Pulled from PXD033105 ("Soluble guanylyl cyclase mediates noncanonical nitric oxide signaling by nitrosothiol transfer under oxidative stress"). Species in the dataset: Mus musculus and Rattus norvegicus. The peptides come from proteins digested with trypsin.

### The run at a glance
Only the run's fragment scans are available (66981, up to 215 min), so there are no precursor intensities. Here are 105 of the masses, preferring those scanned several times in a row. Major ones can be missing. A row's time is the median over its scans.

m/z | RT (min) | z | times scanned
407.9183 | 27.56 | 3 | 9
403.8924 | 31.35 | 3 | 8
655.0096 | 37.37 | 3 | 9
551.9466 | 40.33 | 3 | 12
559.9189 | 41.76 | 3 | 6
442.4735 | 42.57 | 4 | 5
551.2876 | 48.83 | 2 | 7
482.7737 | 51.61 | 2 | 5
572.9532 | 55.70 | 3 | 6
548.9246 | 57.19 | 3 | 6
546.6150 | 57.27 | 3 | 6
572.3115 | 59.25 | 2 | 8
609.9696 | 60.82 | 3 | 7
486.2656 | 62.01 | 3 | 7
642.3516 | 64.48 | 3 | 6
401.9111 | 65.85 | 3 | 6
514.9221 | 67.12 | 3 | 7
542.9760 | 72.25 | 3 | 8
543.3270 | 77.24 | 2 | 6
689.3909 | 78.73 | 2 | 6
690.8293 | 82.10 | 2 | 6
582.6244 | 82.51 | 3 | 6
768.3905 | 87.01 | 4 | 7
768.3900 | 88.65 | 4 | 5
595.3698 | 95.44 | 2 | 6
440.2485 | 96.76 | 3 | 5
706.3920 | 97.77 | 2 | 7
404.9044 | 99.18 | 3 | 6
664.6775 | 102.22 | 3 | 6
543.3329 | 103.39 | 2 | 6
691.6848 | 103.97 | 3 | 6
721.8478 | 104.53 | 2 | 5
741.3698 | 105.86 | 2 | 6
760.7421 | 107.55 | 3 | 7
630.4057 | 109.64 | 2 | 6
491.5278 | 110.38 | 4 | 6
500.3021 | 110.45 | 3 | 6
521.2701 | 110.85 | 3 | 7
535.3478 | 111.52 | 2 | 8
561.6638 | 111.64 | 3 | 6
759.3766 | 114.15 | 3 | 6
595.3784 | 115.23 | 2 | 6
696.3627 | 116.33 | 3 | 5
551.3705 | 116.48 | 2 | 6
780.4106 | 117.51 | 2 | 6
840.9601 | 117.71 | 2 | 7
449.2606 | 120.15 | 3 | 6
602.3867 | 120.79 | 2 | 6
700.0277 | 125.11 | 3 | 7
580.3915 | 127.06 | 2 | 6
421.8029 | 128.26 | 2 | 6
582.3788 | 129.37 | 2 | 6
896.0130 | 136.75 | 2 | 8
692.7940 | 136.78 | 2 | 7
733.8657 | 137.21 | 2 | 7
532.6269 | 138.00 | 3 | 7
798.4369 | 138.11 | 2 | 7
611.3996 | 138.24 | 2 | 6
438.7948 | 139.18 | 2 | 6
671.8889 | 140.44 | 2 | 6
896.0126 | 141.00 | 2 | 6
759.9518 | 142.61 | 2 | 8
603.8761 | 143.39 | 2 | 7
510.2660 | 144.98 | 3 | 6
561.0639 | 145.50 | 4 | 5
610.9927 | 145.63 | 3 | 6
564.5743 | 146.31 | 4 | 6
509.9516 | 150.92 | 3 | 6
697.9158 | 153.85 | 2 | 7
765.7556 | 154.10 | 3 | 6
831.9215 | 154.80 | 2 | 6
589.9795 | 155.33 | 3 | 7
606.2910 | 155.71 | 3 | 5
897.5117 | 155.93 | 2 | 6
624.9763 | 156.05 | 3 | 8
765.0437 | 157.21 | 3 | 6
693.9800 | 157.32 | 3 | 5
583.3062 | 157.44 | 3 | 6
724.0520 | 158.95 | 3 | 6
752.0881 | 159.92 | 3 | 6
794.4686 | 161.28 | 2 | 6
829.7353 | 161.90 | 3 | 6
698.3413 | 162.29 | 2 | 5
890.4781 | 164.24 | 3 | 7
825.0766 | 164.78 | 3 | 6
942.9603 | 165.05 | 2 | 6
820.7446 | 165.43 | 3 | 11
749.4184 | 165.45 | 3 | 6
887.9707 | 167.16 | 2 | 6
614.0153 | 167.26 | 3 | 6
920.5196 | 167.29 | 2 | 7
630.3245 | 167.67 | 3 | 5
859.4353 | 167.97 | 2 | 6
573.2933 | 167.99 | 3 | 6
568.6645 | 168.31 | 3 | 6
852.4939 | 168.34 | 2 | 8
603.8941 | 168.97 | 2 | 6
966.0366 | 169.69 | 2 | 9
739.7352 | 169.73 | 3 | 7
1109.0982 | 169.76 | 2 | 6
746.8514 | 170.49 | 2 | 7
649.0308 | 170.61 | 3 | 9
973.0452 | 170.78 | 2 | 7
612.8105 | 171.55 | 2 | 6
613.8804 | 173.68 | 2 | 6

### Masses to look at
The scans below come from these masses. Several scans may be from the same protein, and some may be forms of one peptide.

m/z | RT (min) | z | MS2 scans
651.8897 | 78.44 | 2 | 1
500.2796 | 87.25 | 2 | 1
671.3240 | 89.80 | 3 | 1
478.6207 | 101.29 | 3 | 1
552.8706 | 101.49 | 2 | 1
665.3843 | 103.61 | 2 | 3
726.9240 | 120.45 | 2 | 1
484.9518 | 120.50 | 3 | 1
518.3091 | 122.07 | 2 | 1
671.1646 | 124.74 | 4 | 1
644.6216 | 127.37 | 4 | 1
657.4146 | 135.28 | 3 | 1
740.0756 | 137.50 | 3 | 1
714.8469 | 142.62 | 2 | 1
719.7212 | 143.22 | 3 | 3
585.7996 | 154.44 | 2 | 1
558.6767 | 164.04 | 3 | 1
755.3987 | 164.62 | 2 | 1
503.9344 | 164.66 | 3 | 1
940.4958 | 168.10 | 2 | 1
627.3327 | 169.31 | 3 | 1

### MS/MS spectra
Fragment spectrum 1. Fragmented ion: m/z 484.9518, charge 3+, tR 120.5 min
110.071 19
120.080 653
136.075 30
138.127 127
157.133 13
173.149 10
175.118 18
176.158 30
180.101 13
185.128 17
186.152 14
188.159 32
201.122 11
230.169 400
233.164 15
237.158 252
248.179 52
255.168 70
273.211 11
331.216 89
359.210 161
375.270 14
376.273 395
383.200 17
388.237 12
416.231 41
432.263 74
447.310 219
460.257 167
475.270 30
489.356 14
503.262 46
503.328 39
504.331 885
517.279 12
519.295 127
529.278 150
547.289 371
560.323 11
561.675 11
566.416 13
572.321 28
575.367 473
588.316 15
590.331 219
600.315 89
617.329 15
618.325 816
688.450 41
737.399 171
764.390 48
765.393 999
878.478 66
Peak assignments:
120.08	Imm-F
157.13	int(IA-CO)
185.13	int(IA)
230.17	intact tag
331.22	a1
359.21	b1
376.27	y1
432.26	a2
447.31	y2
460.26	b2
504.33	y3
519.30	a3
529.28	b3-H2O
547.29	b3
575.37	y4
590.33	a4
600.32	b4-H2O
618.33	b4
688.45	y5
737.40	a5
765.39	b5
878.48	b6
Leading candidate: [+229.1629]-ETSAFIAGAK[+229.1629] 0.99
Source protein: Activating signal cointegrator 1 complex subunit 3 (Ascc3, F1LPQ2, Rattus norvegicus)

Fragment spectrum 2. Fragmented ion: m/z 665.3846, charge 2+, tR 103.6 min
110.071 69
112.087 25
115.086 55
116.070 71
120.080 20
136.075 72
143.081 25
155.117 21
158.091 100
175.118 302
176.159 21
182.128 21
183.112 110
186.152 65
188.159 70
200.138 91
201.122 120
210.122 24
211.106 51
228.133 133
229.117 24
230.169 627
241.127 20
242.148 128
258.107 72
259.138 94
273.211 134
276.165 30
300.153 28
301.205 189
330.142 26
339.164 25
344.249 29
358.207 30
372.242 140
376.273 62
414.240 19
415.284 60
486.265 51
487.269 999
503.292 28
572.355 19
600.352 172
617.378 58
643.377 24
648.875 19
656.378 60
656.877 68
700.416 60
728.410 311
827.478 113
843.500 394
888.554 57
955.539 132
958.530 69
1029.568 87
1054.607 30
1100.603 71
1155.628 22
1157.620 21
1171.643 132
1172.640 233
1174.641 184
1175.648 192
Peak assignments:
112.09	Imm-R-NH3
158.09	y1-NH3
175.12	y1
183.11	int(VT-H2O)
200.14	int(QV-CO)
201.12	int(VT)
228.13	int(QV)
229.12	int(DL)
230.17	intact tag
242.15	int(LQ)
259.14	y2-NH3
273.21	a1
276.17	y2
300.15	int(ADL)
301.21	b1
344.25	a2
358.21	y3-NH3
372.24	b2
486.27	y4-NH3
487.27	b3
503.29	y4
572.36	a4
600.35	b4
656.38	parent-H2O^2+
656.88	parent-NH3^2+
700.42	a5
728.41	b5
827.48	b6
843.50	y7
955.54	b7
958.53	y8
1029.57	y9
1054.61	b8
Leading candidate: [+229.1629]-AADLQVQVTR 0.99
Source protein: Branched-chain-amino-acid aminotransferase, mitochondrial (Bcat2, O35854, Rattus norvegicus)

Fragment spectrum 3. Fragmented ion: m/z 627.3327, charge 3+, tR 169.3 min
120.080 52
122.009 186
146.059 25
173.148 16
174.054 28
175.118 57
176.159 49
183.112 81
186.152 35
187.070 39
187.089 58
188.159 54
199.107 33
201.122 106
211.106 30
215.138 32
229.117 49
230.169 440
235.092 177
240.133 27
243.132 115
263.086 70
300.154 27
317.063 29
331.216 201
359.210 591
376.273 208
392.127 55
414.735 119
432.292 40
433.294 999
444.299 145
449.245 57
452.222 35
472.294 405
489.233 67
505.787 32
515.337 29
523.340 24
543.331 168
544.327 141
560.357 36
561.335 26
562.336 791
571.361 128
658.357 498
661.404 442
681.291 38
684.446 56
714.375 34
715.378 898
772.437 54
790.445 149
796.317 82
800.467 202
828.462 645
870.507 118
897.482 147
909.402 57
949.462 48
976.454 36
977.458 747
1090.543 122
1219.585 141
Peak assignments:
187.07	int(AD)
201.12	int(EV-CO)
211.11	int(EV-H2O)
215.14	int(LE-CO)
229.12	int(EV)
230.17	intact tag
235.09	int(LC[+45.9877]-CO)
243.13	int(LE)
263.09	int(LC[+45.9877])
300.15	int(IAD)
331.22	a1
359.21	b1
376.27	y1
392.13	int(C[+45.9877]LE)
433.29	y2
444.30	a2
472.29	b2
515.34	a3
543.33	b3
544.33	y3-H2O
562.34	y3
658.36	b4
661.40	y4
715.38	b5
772.44	y5-H2O
790.45	y5
800.47	a6
828.46	b6
949.46	a7
977.46	b7
1090.54	b8
1219.59	b9
Leading candidate: [+229.1629]-EIADGLC[+45.9877]LEVEGK[+229.1629] 0.99
Source protein: Translationally-controlled tumor protein (Tpt1, P63029, Rattus norvegicus)

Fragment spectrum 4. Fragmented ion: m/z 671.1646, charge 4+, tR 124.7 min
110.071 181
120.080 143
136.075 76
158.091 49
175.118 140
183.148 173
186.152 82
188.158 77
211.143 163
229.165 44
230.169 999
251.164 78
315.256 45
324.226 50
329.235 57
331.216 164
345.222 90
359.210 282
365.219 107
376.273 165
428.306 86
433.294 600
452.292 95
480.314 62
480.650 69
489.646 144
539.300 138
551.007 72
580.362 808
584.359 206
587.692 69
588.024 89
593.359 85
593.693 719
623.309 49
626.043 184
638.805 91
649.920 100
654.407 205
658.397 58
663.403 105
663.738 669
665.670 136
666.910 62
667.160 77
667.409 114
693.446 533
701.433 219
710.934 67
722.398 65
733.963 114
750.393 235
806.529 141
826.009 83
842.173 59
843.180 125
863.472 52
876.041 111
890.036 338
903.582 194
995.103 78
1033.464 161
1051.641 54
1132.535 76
Peak assignments:
120.08	Imm-F
183.15	int(PL-CO)
211.14	int(PL)
230.17	intact tag
324.23	int(PLL)
331.22	a1
359.21	b1
376.27	y1
433.29	y2
452.29	y6^2+
489.65	b7^3+
551.01	b9^3+
580.36	y3
593.69	b10^3+
626.04	b11^3+
649.92	b5^2+
663.74	b12^3+
666.91	parent-NH3^4+
667.16	parent-NH3^4+ isotope
667.41	parent-NH3^4+ 2nd isotope
693.45	y4
701.43	b13^3+
733.96	b7^2+
806.53	y5
826.01	b9^2+
890.04	b10^2+
903.58	y6
995.10	b12^2+
1051.64	b13^2+
Leading candidate: [+229.1629]-EPQK[+229.1629]K[+229.1629]PAPSQPLLFGK[+229.1629] 0.99
Source protein: Branched-chain-amino-acid aminotransferase, mitochondrial (Bcat2, O35854, Rattus norvegicus)

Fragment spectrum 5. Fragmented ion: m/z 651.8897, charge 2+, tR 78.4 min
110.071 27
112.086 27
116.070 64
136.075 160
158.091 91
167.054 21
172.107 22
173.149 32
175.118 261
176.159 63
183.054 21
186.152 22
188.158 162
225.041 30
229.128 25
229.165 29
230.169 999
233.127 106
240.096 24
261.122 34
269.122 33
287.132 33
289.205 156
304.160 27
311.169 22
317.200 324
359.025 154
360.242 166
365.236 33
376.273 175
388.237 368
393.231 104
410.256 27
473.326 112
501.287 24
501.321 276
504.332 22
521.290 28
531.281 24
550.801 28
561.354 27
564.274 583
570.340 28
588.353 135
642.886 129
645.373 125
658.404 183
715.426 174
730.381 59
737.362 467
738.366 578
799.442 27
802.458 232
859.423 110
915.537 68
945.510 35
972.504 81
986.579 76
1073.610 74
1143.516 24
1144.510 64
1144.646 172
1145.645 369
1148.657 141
Peak assignments:
230.17	intact tag
289.21	a1
317.20	b1
360.24	a2
376.27	y1
388.24	b2
473.33	a3
501.32	b3
504.33	y2
561.35	y3
570.34	b4-H2O
588.35	b4
642.89	parent-H2O^2+
645.37	b5
658.40	y4
715.43	y5
799.44	b7
802.46	y6
915.54	y7
986.58	y8
Leading candidate: [+229.1629]-SALSGPGQK[+229.1629] 0.99
Source protein: Glucokinase regulatory protein (Gckr, Q07071, Rattus norvegicus)

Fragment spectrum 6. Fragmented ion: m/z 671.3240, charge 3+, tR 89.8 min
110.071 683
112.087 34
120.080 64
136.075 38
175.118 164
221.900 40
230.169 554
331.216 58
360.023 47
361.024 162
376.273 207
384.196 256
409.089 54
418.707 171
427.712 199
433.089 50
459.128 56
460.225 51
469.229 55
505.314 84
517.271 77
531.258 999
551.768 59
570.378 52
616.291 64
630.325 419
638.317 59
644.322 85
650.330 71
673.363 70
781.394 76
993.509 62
Peak assignments:
110.07	Imm-H
120.08	Imm-F
230.17	intact tag
331.22	a1
376.27	y1
384.20	b5^2+
418.71	b6-H2O^2+
427.71	b6^2+
469.23	b7-H2O^2+
505.31	y2
531.26	b3
551.77	b8^2+
616.29	b9^2+
630.33	b4
781.39	y4
993.51	y6-CH4SO
Leading candidate: [+229.1629]-EGDVHSTFEEM[+15.9949]EK[+229.1629] 0.99
Source protein: 3-oxoacyl-[acyl-carrier-protein] reductase (Cbr4, Q7TS56, Rattus norvegicus)

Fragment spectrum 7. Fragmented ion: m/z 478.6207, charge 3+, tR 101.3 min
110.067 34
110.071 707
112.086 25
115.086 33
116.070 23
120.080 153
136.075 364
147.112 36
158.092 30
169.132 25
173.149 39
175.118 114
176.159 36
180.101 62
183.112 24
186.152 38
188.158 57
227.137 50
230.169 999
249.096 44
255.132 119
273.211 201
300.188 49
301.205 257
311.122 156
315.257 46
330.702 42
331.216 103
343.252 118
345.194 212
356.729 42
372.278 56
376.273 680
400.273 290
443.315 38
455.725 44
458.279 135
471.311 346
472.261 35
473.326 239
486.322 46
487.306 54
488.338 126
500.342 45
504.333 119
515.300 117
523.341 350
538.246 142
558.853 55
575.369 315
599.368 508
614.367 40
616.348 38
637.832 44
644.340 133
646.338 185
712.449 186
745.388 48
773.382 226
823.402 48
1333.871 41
Peak assignments:
230.17	intact tag
273.21	a1
301.21	b1
372.28	a2
376.27	y1
400.27	b2
443.32	a3
471.31	b3
486.32	y2-H2O
487.31	y2-NH3
504.33	y2
575.37	y3
599.37	b4
712.45	b5
Leading candidate: [+229.1629]-AVAQLM[+15.9949]AQK[+229.1629] 0.99
Source protein: 3-oxoacyl-[acyl-carrier-protein] reductase (Cbr4, Q7TS56, Rattus norvegicus)

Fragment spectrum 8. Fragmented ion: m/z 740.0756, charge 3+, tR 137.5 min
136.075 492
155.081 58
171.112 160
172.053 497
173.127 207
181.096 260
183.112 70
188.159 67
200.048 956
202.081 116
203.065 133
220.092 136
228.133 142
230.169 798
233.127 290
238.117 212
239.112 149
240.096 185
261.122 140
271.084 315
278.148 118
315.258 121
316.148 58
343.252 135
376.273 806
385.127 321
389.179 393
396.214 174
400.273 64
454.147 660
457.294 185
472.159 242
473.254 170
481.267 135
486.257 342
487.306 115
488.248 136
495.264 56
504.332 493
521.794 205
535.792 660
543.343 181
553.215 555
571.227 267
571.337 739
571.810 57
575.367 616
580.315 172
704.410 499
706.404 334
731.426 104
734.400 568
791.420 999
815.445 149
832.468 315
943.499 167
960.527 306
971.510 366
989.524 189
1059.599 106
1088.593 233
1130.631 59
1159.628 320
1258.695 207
Peak assignments:
136.08	Imm-Y
155.08	int(GP)
171.11	int(VA)
228.13	int(VQ)
230.17	intact tag
315.26	a1
343.25	b1
376.27	y1
400.27	b2
457.29	b3
487.31	y2-NH3
504.33	y2
543.34	a4
571.34	b4
575.37	y3
704.41	y4
706.40	a5
734.40	b5
791.42	b6
815.45	y5-NH3
832.47	y5
943.50	y6-NH3
960.53	y6
971.51	b8-H2O
989.52	b8
1059.60	y7
1088.59	b9
1130.63	y8
1159.63	b10
1258.70	b11
Leading candidate: [+229.1629]-LGGNYGPTVAVQQEAQK[+229.1629] 0.99
Source protein: Branched-chain-amino-acid aminotransferase, mitochondrial (Bcat2, O35854, Rattus norvegicus)

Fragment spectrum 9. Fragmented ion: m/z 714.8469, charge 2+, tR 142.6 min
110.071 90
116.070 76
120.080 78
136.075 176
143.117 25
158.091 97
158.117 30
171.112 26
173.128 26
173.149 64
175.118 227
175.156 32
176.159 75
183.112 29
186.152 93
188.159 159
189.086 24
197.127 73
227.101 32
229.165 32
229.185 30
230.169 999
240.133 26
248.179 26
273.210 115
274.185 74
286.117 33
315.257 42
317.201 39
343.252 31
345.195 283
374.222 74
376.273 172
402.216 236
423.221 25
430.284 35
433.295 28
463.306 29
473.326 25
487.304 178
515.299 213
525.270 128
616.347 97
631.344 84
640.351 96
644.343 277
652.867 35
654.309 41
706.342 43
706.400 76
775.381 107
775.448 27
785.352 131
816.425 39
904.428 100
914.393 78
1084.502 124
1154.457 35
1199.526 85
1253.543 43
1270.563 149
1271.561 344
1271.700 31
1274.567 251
Peak assignments:
230.17	intact tag
317.20	a1
345.20	b1
374.22	a2
402.22	b2
487.30	a3
515.30	b3
525.27	y2
616.35	a4
631.34	b7^2+
644.34	b4
654.31	y3
775.38	b5
785.35	y4
904.43	b6
914.39	y5
1084.50	y7
Leading candidate: [+229.1629]-DGLEMEK[+229.1629]C[+45.9877] 0.99
Source protein: Translationally-controlled tumor protein (Tpt1, P63029, Rattus norvegicus)

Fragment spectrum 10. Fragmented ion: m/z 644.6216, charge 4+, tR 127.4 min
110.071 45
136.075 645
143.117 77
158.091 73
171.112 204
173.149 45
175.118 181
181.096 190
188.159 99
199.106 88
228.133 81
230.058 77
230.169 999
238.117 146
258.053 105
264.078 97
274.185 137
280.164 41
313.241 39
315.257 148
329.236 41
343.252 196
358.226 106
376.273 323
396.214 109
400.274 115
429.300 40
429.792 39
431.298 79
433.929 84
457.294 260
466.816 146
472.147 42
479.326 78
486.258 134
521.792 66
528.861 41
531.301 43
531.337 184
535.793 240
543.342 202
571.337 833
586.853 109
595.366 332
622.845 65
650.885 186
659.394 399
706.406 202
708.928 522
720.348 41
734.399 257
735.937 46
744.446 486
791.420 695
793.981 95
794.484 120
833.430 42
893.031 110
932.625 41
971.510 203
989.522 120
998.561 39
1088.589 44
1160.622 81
Against scan 8, this peptide measures about 357.25 Da heavier. Shared peaks include scan 8's b2, b3, b4, b5, b6, b8, b9 and y1. Moved by the same mass: that scan's y3 to 932.63 (y4 here).
Peak assignments:
136.08	Imm-Y
143.12	int(VA-CO)
171.11	int(VA)
181.10	int(PT-H2O)
199.11	int(PT)
228.13	int(VQ)
230.17	intact tag
315.26	a1
343.25	b1
376.27	y1
400.27	b2
429.30	a3
431.30	y3^2+
457.29	b3
466.82	y4^2+
531.34	y5^2+
543.34	a4
571.34	b4
586.85	y6-NH3^2+
595.37	y6^2+
650.89	y7-NH3^2+
659.39	y7^2+
706.41	a5
708.93	y8^2+
734.40	b5
735.94	y9-NH3^2+
744.45	y9^2+
791.42	b6
793.98	y10^2+
794.48	y10^2+ isotope
893.03	y12^2+
932.63	y4
971.51	b8-H2O
989.52	b8
1088.59	b9
Leading candidate: [+229.1629]-LGGNYGPTVAVQQEAQK[+229.1629]K[+229.1629] 0.99
Source protein: Branched-chain-amino-acid aminotransferase, mitochondrial (Bcat2, O35854, Rattus norvegicus)

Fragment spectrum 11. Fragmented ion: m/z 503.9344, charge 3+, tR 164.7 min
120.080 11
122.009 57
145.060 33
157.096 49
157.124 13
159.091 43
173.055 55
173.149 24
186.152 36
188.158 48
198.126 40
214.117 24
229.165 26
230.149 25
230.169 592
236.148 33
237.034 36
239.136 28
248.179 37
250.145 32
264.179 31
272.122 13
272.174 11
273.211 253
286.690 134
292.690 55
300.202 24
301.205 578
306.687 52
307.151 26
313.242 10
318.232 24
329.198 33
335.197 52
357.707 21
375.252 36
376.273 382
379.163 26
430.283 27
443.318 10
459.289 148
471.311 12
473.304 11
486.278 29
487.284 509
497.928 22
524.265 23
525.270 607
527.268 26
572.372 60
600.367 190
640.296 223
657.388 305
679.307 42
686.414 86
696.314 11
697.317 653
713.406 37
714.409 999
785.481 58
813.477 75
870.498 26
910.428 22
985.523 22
Peak assignments:
145.06	int(GD-CO)
157.10	int(GV)
159.09	Imm-W
173.06	int(GD)
214.12	int(GGV)
230.17	intact tag
272.12	int(VGD)
273.21	a1
301.21	b1
376.27	y1
459.29	a2
487.28	b2
497.93	parent-H2O^3+
525.27	y2
572.37	a3
600.37	b3
640.30	y3
657.39	b4
679.31	y4-H2O
686.41	a5
697.32	y4
714.41	b5
785.48	a6
813.48	b6
870.50	b7
910.43	y7
985.52	b8
Leading candidate: [+229.1629]-AWIGGVGDC[+45.9877]K[+229.1629] 0.99
Source protein: Branched-chain-amino-acid aminotransferase, mitochondrial (Bcat2, O35854, Rattus norvegicus)

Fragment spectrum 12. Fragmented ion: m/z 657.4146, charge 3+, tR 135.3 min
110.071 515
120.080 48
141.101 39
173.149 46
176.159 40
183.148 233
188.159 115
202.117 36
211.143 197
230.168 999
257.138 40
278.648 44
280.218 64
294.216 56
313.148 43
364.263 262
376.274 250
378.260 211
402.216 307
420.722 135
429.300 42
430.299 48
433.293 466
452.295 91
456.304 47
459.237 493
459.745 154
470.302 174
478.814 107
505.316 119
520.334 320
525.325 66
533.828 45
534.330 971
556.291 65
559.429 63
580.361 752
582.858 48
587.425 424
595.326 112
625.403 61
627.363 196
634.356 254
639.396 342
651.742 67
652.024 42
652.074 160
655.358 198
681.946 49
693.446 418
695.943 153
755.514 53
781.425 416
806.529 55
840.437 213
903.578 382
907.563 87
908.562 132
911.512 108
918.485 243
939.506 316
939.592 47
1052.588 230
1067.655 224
Against scan 4, this peptide measures about 711.41 Da lighter. Recurring here: scan 4's y1, y2, y3, y4, y5, y6 and y6^2+. Shifted by that mass, divided by the ion's charge: scan 4's b5^2+ to 294.22 (b1^2+ here), b7^2+ to 378.26 (b3^2+ here), b9^2+ to 470.30 (b5^2+ here), b10^2+ to 534.33 (b6^2+ here), b12^2+ to 639.40 (b8^2+ here).
Peak assignments:
120.08	Imm-F
183.15	int(PL-CO)
211.14	int(PL)
230.17	intact tag
294.22	b1^2+
313.15	int(PSQ)
376.27	y1
378.26	b3^2+
433.29	y2
452.30	y6^2+
470.30	b5^2+
525.33	b6-H2O^2+
534.33	b6^2+
559.43	a1
580.36	y3
582.86	b7^2+
587.43	b1
639.40	b8^2+
651.74	parent-NH3^3+
693.45	y4
695.94	b9^2+
755.51	b3
806.53	y5
903.58	y6
939.59	b5
1067.66	b6
Leading candidate: [+229.1629]-K[+229.1629]PAPSQPLLFGK[+229.1629] 0.99
Source protein: Branched-chain-amino-acid aminotransferase, mitochondrial (Bcat2, O35854, Rattus norvegicus)
Probable second peptide in the scan: [+229.1629]-GDGPVQGVIHFEQK[+229.1629], charge 3, m/z 657.03; its peaks: b2 402.22, b3 459.24, b4 556.29, b5 655.36, b7 840.44, b8 939.51, b9 1052.59

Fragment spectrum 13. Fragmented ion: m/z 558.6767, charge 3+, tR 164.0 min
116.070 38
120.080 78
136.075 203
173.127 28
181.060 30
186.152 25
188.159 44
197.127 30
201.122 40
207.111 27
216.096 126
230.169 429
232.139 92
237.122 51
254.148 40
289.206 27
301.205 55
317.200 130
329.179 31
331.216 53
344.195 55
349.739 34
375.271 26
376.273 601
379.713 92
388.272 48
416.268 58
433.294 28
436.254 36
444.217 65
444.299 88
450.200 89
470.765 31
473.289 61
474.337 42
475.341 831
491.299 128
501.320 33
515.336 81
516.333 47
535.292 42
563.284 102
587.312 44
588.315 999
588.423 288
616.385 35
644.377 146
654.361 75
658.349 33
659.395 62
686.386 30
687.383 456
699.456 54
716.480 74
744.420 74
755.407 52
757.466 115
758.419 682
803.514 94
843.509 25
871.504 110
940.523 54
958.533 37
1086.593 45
Peak assignments:
173.13	int(LS-CO)
201.12	int(LS)
216.10	int(SQ)
230.17	intact tag
289.21	a1
317.20	b1
329.18	int(LSQ)
376.27	y1
388.27	a2
416.27	b2
473.29	b3
475.34	y2
588.32	b4
588.42	y3
687.38	b5
699.46	y4-NH3
716.48	y4
758.42	b6
803.51	y5
843.51	a7
871.50	b7
940.52	b8-H2O
958.53	b8
1086.59	b9
Leading candidate: [+229.1629]-SVGDVALSQIVK[+229.1629] 0.99
Source protein: Activating signal cointegrator 1 complex subunit 3 (Ascc3, F1LPQ2, Rattus norvegicus)

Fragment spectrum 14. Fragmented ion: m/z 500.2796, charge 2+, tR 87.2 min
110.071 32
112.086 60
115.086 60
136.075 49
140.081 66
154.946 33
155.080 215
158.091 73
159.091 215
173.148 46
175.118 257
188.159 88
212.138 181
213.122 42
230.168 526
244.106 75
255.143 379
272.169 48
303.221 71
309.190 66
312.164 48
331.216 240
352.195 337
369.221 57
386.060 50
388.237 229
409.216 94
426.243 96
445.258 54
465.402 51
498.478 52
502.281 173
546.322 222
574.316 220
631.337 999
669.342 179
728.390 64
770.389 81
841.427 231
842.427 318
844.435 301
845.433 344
Peak assignments:
112.09	Imm-R-NH3
155.08	int(GP)
158.09	y1-NH3
159.09	Imm-W
175.12	y1
230.17	intact tag
244.11	int(GW)
255.14	y2-NH3
272.17	y2
303.22	a1
331.22	b1
352.20	y3-NH3
369.22	y3
388.24	b2
409.22	y4-NH3
426.24	y4
546.32	a3
574.32	b3
631.34	b4
669.34	y6
728.39	b5
Leading candidate: [+229.1629]-TGWGPPR 0.99
Source protein: Branched-chain-amino-acid aminotransferase, mitochondrial (Bcat2, O35854, Rattus norvegicus)

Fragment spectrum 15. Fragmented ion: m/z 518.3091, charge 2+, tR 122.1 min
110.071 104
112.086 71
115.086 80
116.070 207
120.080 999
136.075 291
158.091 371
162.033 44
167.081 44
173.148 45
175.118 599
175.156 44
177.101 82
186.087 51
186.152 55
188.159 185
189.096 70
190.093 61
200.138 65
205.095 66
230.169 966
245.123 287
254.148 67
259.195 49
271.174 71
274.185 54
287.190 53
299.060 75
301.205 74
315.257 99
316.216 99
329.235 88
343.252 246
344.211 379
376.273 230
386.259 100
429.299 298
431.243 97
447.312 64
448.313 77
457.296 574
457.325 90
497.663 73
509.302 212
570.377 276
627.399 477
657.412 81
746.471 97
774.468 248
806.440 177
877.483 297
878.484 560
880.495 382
Peak assignments:
112.09	Imm-R-NH3
120.08	Imm-F
158.09	y1-NH3
175.12	y1
177.10	int(GF-CO)
205.10	int(GF)
230.17	intact tag
245.12	y2-NH3
259.20	a1
287.19	b1
316.22	a2
344.21	b2
429.30	a3
457.30	b3
509.30	parent-H2O^2+
570.38	b4
627.40	b5
746.47	a6
774.47	b6
Leading candidate: [+229.1629]-GGLIGFSR 0.99
Source protein: 3-oxoacyl-[acyl-carrier-protein] reductase (Cbr4, Q7TS56, Rattus norvegicus)

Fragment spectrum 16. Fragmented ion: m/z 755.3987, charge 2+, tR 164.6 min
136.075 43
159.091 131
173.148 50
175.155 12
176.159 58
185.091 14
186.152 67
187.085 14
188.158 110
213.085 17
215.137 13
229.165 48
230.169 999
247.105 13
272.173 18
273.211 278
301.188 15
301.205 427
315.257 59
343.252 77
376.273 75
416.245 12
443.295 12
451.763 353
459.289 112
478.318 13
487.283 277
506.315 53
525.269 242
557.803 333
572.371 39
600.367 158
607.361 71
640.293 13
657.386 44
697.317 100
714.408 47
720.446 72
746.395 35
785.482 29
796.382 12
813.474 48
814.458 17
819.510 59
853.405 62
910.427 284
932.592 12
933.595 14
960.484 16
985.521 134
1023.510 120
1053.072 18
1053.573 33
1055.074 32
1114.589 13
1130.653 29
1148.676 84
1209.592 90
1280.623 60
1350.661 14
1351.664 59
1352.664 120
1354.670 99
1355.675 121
Same neutral mass as scan 11, in a different charge state and at about the same time. The peaks in common include scan 11's b5, b6, b8, y1, y2, y3, y4 and y7.
Peak assignments:
159.09	Imm-W
230.17	intact tag
273.21	a1
301.21	b1
376.27	y1
459.29	a2
487.28	b2
525.27	y2
572.37	a3
600.37	b3
640.29	y3
657.39	b4
697.32	y4
714.41	b5
746.40	parent-H2O^2+
785.48	a6
796.38	y5
813.47	b6
853.41	y6
910.43	y7
985.52	b8
1023.51	y8
1209.59	y9
Leading candidate: [+229.1629]-AWIGGVGDC[+45.9877]K[+229.1629] 0.99
Source protein: Branched-chain-amino-acid aminotransferase, mitochondrial (Bcat2, O35854, Rattus norvegicus)

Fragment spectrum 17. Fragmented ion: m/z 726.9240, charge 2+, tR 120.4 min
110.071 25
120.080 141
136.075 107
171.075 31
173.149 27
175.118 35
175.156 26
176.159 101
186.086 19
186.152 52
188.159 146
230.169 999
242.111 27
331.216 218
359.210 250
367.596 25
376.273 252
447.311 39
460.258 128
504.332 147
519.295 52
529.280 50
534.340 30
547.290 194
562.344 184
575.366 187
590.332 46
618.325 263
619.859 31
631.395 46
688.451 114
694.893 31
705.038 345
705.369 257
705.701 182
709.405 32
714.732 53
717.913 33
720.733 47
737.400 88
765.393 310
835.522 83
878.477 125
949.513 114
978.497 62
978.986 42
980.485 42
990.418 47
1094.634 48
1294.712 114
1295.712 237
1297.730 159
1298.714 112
The same neutral mass as scan 1, at another charge and at about the same time. The peaks in common include that scan's b4, b5, b6, y1, y2, y3, y4 and y5.
Peak assignments:
120.08	Imm-F
230.17	intact tag
331.22	a1
359.21	b1
376.27	y1
447.31	y2
460.26	b2
504.33	y3
519.30	a3
529.28	b3-H2O
547.29	b3
575.37	y4
590.33	a4
618.33	b4
688.45	y5
717.91	parent-H2O^2+
737.40	a5
765.39	b5
835.52	y6
878.48	b6
949.51	b7
1094.63	y9
Leading candidate: [+229.1629]-ETSAFIAGAK[+229.1629] 0.99
Source protein: Activating signal cointegrator 1 complex subunit 3 (Ascc3, F1LPQ2, Rattus norvegicus)

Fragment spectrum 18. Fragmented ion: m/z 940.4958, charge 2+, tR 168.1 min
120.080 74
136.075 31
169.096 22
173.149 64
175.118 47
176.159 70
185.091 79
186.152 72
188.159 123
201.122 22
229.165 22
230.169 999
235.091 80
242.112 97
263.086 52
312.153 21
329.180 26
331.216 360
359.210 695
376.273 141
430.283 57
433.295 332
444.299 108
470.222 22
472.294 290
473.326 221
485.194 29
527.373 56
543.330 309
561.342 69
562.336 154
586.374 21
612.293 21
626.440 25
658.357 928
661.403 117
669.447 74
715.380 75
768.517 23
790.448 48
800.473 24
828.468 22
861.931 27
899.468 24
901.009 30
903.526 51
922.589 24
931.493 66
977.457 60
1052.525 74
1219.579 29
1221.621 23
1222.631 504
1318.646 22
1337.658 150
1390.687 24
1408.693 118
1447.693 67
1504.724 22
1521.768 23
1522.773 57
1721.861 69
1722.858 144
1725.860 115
The same neutral mass as scan 3, at another charge. Recurring here: that scan's b6, b7, b9, y1, y2, y3, y4 and y5.
Peak assignments:
230.17	intact tag
235.09	int(LC[+45.9877]-CO)
263.09	int(LC[+45.9877])
331.22	a1
359.21	b1
376.27	y1
433.30	y2
444.30	a2
472.29	b2
543.33	b3
562.34	y3
658.36	b4
661.40	y4
715.38	b5
790.45	y5
828.47	b6
903.53	y6
931.49	parent-H2O^2+
977.46	b7
1052.53	y7
1219.58	b9
1222.63	y9
1318.65	b10
1337.66	y10
1390.69	y11-H2O
1408.69	y11
1447.69	b11
1504.72	b12
1521.77	y12
Leading candidate: [+229.1629]-EIADGLC[+45.9877]LEVEGK[+229.1629] 0.99
Source protein: Translationally-controlled tumor protein (Tpt1, P63029, Rattus norvegicus)

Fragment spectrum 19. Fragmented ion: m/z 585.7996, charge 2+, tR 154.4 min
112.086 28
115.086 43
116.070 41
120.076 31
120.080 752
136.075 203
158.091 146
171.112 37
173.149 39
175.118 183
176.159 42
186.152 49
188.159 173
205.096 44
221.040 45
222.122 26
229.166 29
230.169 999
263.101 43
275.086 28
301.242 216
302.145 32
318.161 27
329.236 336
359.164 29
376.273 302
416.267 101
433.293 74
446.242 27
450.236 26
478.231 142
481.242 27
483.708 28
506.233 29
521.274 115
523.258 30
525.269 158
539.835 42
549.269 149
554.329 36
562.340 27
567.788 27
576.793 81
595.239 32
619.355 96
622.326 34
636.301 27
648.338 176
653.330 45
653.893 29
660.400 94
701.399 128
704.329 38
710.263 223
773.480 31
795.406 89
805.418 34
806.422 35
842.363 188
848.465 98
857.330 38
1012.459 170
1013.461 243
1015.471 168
Peak assignments:
112.09	Imm-R-NH3
120.08	Imm-F
158.09	y1-NH3
175.12	y1
230.17	intact tag
301.24	a1
302.15	y3-NH3
329.24	b1
359.16	y4-NH3
450.24	a2
478.23	b2
506.23	y5-NH3
521.27	a3
523.26	y5
549.27	b3
576.79	parent-H2O^2+
622.33	y6
648.34	b4
795.41	b5
842.36	y8
Leading candidate: [+229.1629]-VC[+45.9877]AVFGGSR 0.99
Source protein: 3-oxoacyl-[acyl-carrier-protein] reductase (Cbr4, Q7TS56, Rattus norvegicus)

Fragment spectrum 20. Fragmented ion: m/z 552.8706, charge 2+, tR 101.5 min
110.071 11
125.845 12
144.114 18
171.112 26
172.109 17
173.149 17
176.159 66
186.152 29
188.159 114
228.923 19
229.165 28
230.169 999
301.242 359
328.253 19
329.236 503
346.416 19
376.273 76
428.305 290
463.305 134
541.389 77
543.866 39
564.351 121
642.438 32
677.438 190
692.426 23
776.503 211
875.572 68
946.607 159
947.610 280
Peak assignments:
230.17	intact tag
301.24	a1
329.24	b1
428.31	b2
541.39	b3
543.87	parent-H2O^2+
564.35	y4
677.44	y5
776.50	y6
Leading candidate: [+229.1629]-VVLYLLR 0.85
Source protein: Protein-L-isoaspartate O-methyltransferase (Pcmt1, A6JP10, Rattus norvegicus)

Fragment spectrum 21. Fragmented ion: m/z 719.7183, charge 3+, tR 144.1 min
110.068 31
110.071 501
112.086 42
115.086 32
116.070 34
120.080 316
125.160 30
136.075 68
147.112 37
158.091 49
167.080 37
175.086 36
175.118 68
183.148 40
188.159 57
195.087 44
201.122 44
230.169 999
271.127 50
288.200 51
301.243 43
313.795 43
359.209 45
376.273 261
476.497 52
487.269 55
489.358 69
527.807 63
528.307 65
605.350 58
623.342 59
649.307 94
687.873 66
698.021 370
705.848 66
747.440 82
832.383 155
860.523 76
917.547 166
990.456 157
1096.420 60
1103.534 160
Peak assignments:
110.07	Imm-H
195.09	int(HG)
230.17	intact tag
359.21	b1
376.27	y1
487.27	b2
489.36	y2
527.81	y7^2+
528.31	y7^2+ isotope
649.31	b10^2+
705.85	b11^2+
747.44	y4
832.38	b5
860.52	y5
917.55	y6
990.46	b7
1103.53	b8
Leading candidate: [+229.1629]-EQTEDSALHGIEELK[+229.1629] 0.99
Source protein: Glucokinase regulatory protein (Gckr, Q07071, Rattus norvegicus)

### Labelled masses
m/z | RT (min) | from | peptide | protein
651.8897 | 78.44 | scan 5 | [+229.1629]-SALSGPGQK[+229.1629] | Gckr
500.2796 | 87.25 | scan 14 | [+229.1629]-TGWGPPR | Bcat2
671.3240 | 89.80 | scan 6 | [+229.1629]-EGDVHSTFEEM[+15.9949]EK[+229.1629] | Cbr4
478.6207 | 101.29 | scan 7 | [+229.1629]-AVAQLM[+15.9949]AQK[+229.1629] | Cbr4
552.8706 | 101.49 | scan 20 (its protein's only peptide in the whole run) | [+229.1629]-VVLYLLR | Pcmt1 (rests on one peptide)
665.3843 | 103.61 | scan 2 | [+229.1629]-AADLQVQVTR | Bcat2
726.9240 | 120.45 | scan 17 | [+229.1629]-ETSAFIAGAK[+229.1629] | Ascc3
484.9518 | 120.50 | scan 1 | [+229.1629]-ETSAFIAGAK[+229.1629] | Ascc3
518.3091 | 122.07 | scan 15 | [+229.1629]-GGLIGFSR | Cbr4
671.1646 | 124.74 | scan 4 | [+229.1629]-EPQK[+229.1629]K[+229.1629]PAPSQPLLFGK[+229.1629] | Bcat2
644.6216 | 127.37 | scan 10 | [+229.1629]-LGGNYGPTVAVQQEAQK[+229.1629]K[+229.1629] | Bcat2
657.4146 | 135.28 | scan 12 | [+229.1629]-K[+229.1629]PAPSQPLLFGK[+229.1629] | Bcat2
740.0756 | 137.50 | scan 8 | [+229.1629]-LGGNYGPTVAVQQEAQK[+229.1629] | Bcat2
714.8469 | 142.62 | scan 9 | [+229.1629]-DGLEMEK[+229.1629]C[+45.9877] | Tpt1
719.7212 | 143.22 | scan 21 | [+229.1629]-EQTEDSALHGIEELK[+229.1629] | Gckr
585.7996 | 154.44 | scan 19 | [+229.1629]-VC[+45.9877]AVFGGSR | Cbr4
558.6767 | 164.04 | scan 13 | [+229.1629]-SVGDVALSQIVK[+229.1629] | Ascc3
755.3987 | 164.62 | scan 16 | [+229.1629]-AWIGGVGDC[+45.9877]K[+229.1629] | Bcat2
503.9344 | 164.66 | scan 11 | [+229.1629]-AWIGGVGDC[+45.9877]K[+229.1629] | Bcat2
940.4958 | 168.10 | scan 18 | [+229.1629]-EIADGLC[+45.9877]LEVEGK[+229.1629] | Tpt1
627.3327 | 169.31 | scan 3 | [+229.1629]-EIADGLC[+45.9877]LEVEGK[+229.1629] | Tpt1

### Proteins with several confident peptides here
- Scans 1, 13 and 17: 2 peptides of Activating signal cointegrator 1 complex subunit 3 (Ascc3, F1LPQ2, Rattus norvegicus). These scans cover residues 415-424 and 596-607 of its 2197 residues.
- Scans 2, 4, 8, 10, 11, 12, 14 and 16: 7 peptides of Branched-chain-amino-acid aminotransferase, mitochondrial (Bcat2, O35854, Rattus norvegicus). These scans cover residues 34-59, 74-80 and 221-248 of its 393 residues.
- Scans 3, 9 and 18: 2 peptides of Translationally-controlled tumor protein (Tpt1, P63029, Rattus norvegicus). These scans cover residues 22-34 and 165-172 of its 172 residues.
- Scans 5 and 21: 2 peptides of Glucokinase regulatory protein (Gckr, Q07071, Rattus norvegicus). These scans cover residues 150-164 and 603-611 of its 627 residues.
- Scans 6, 7, 15 and 19: 4 peptides of 3-oxoacyl-[acyl-carrier-protein] reductase (Cbr4, Q7TS56, Rattus norvegicus). These scans cover residues 4-12, 17-25, 60-72 and 152-159 of its 236 residues.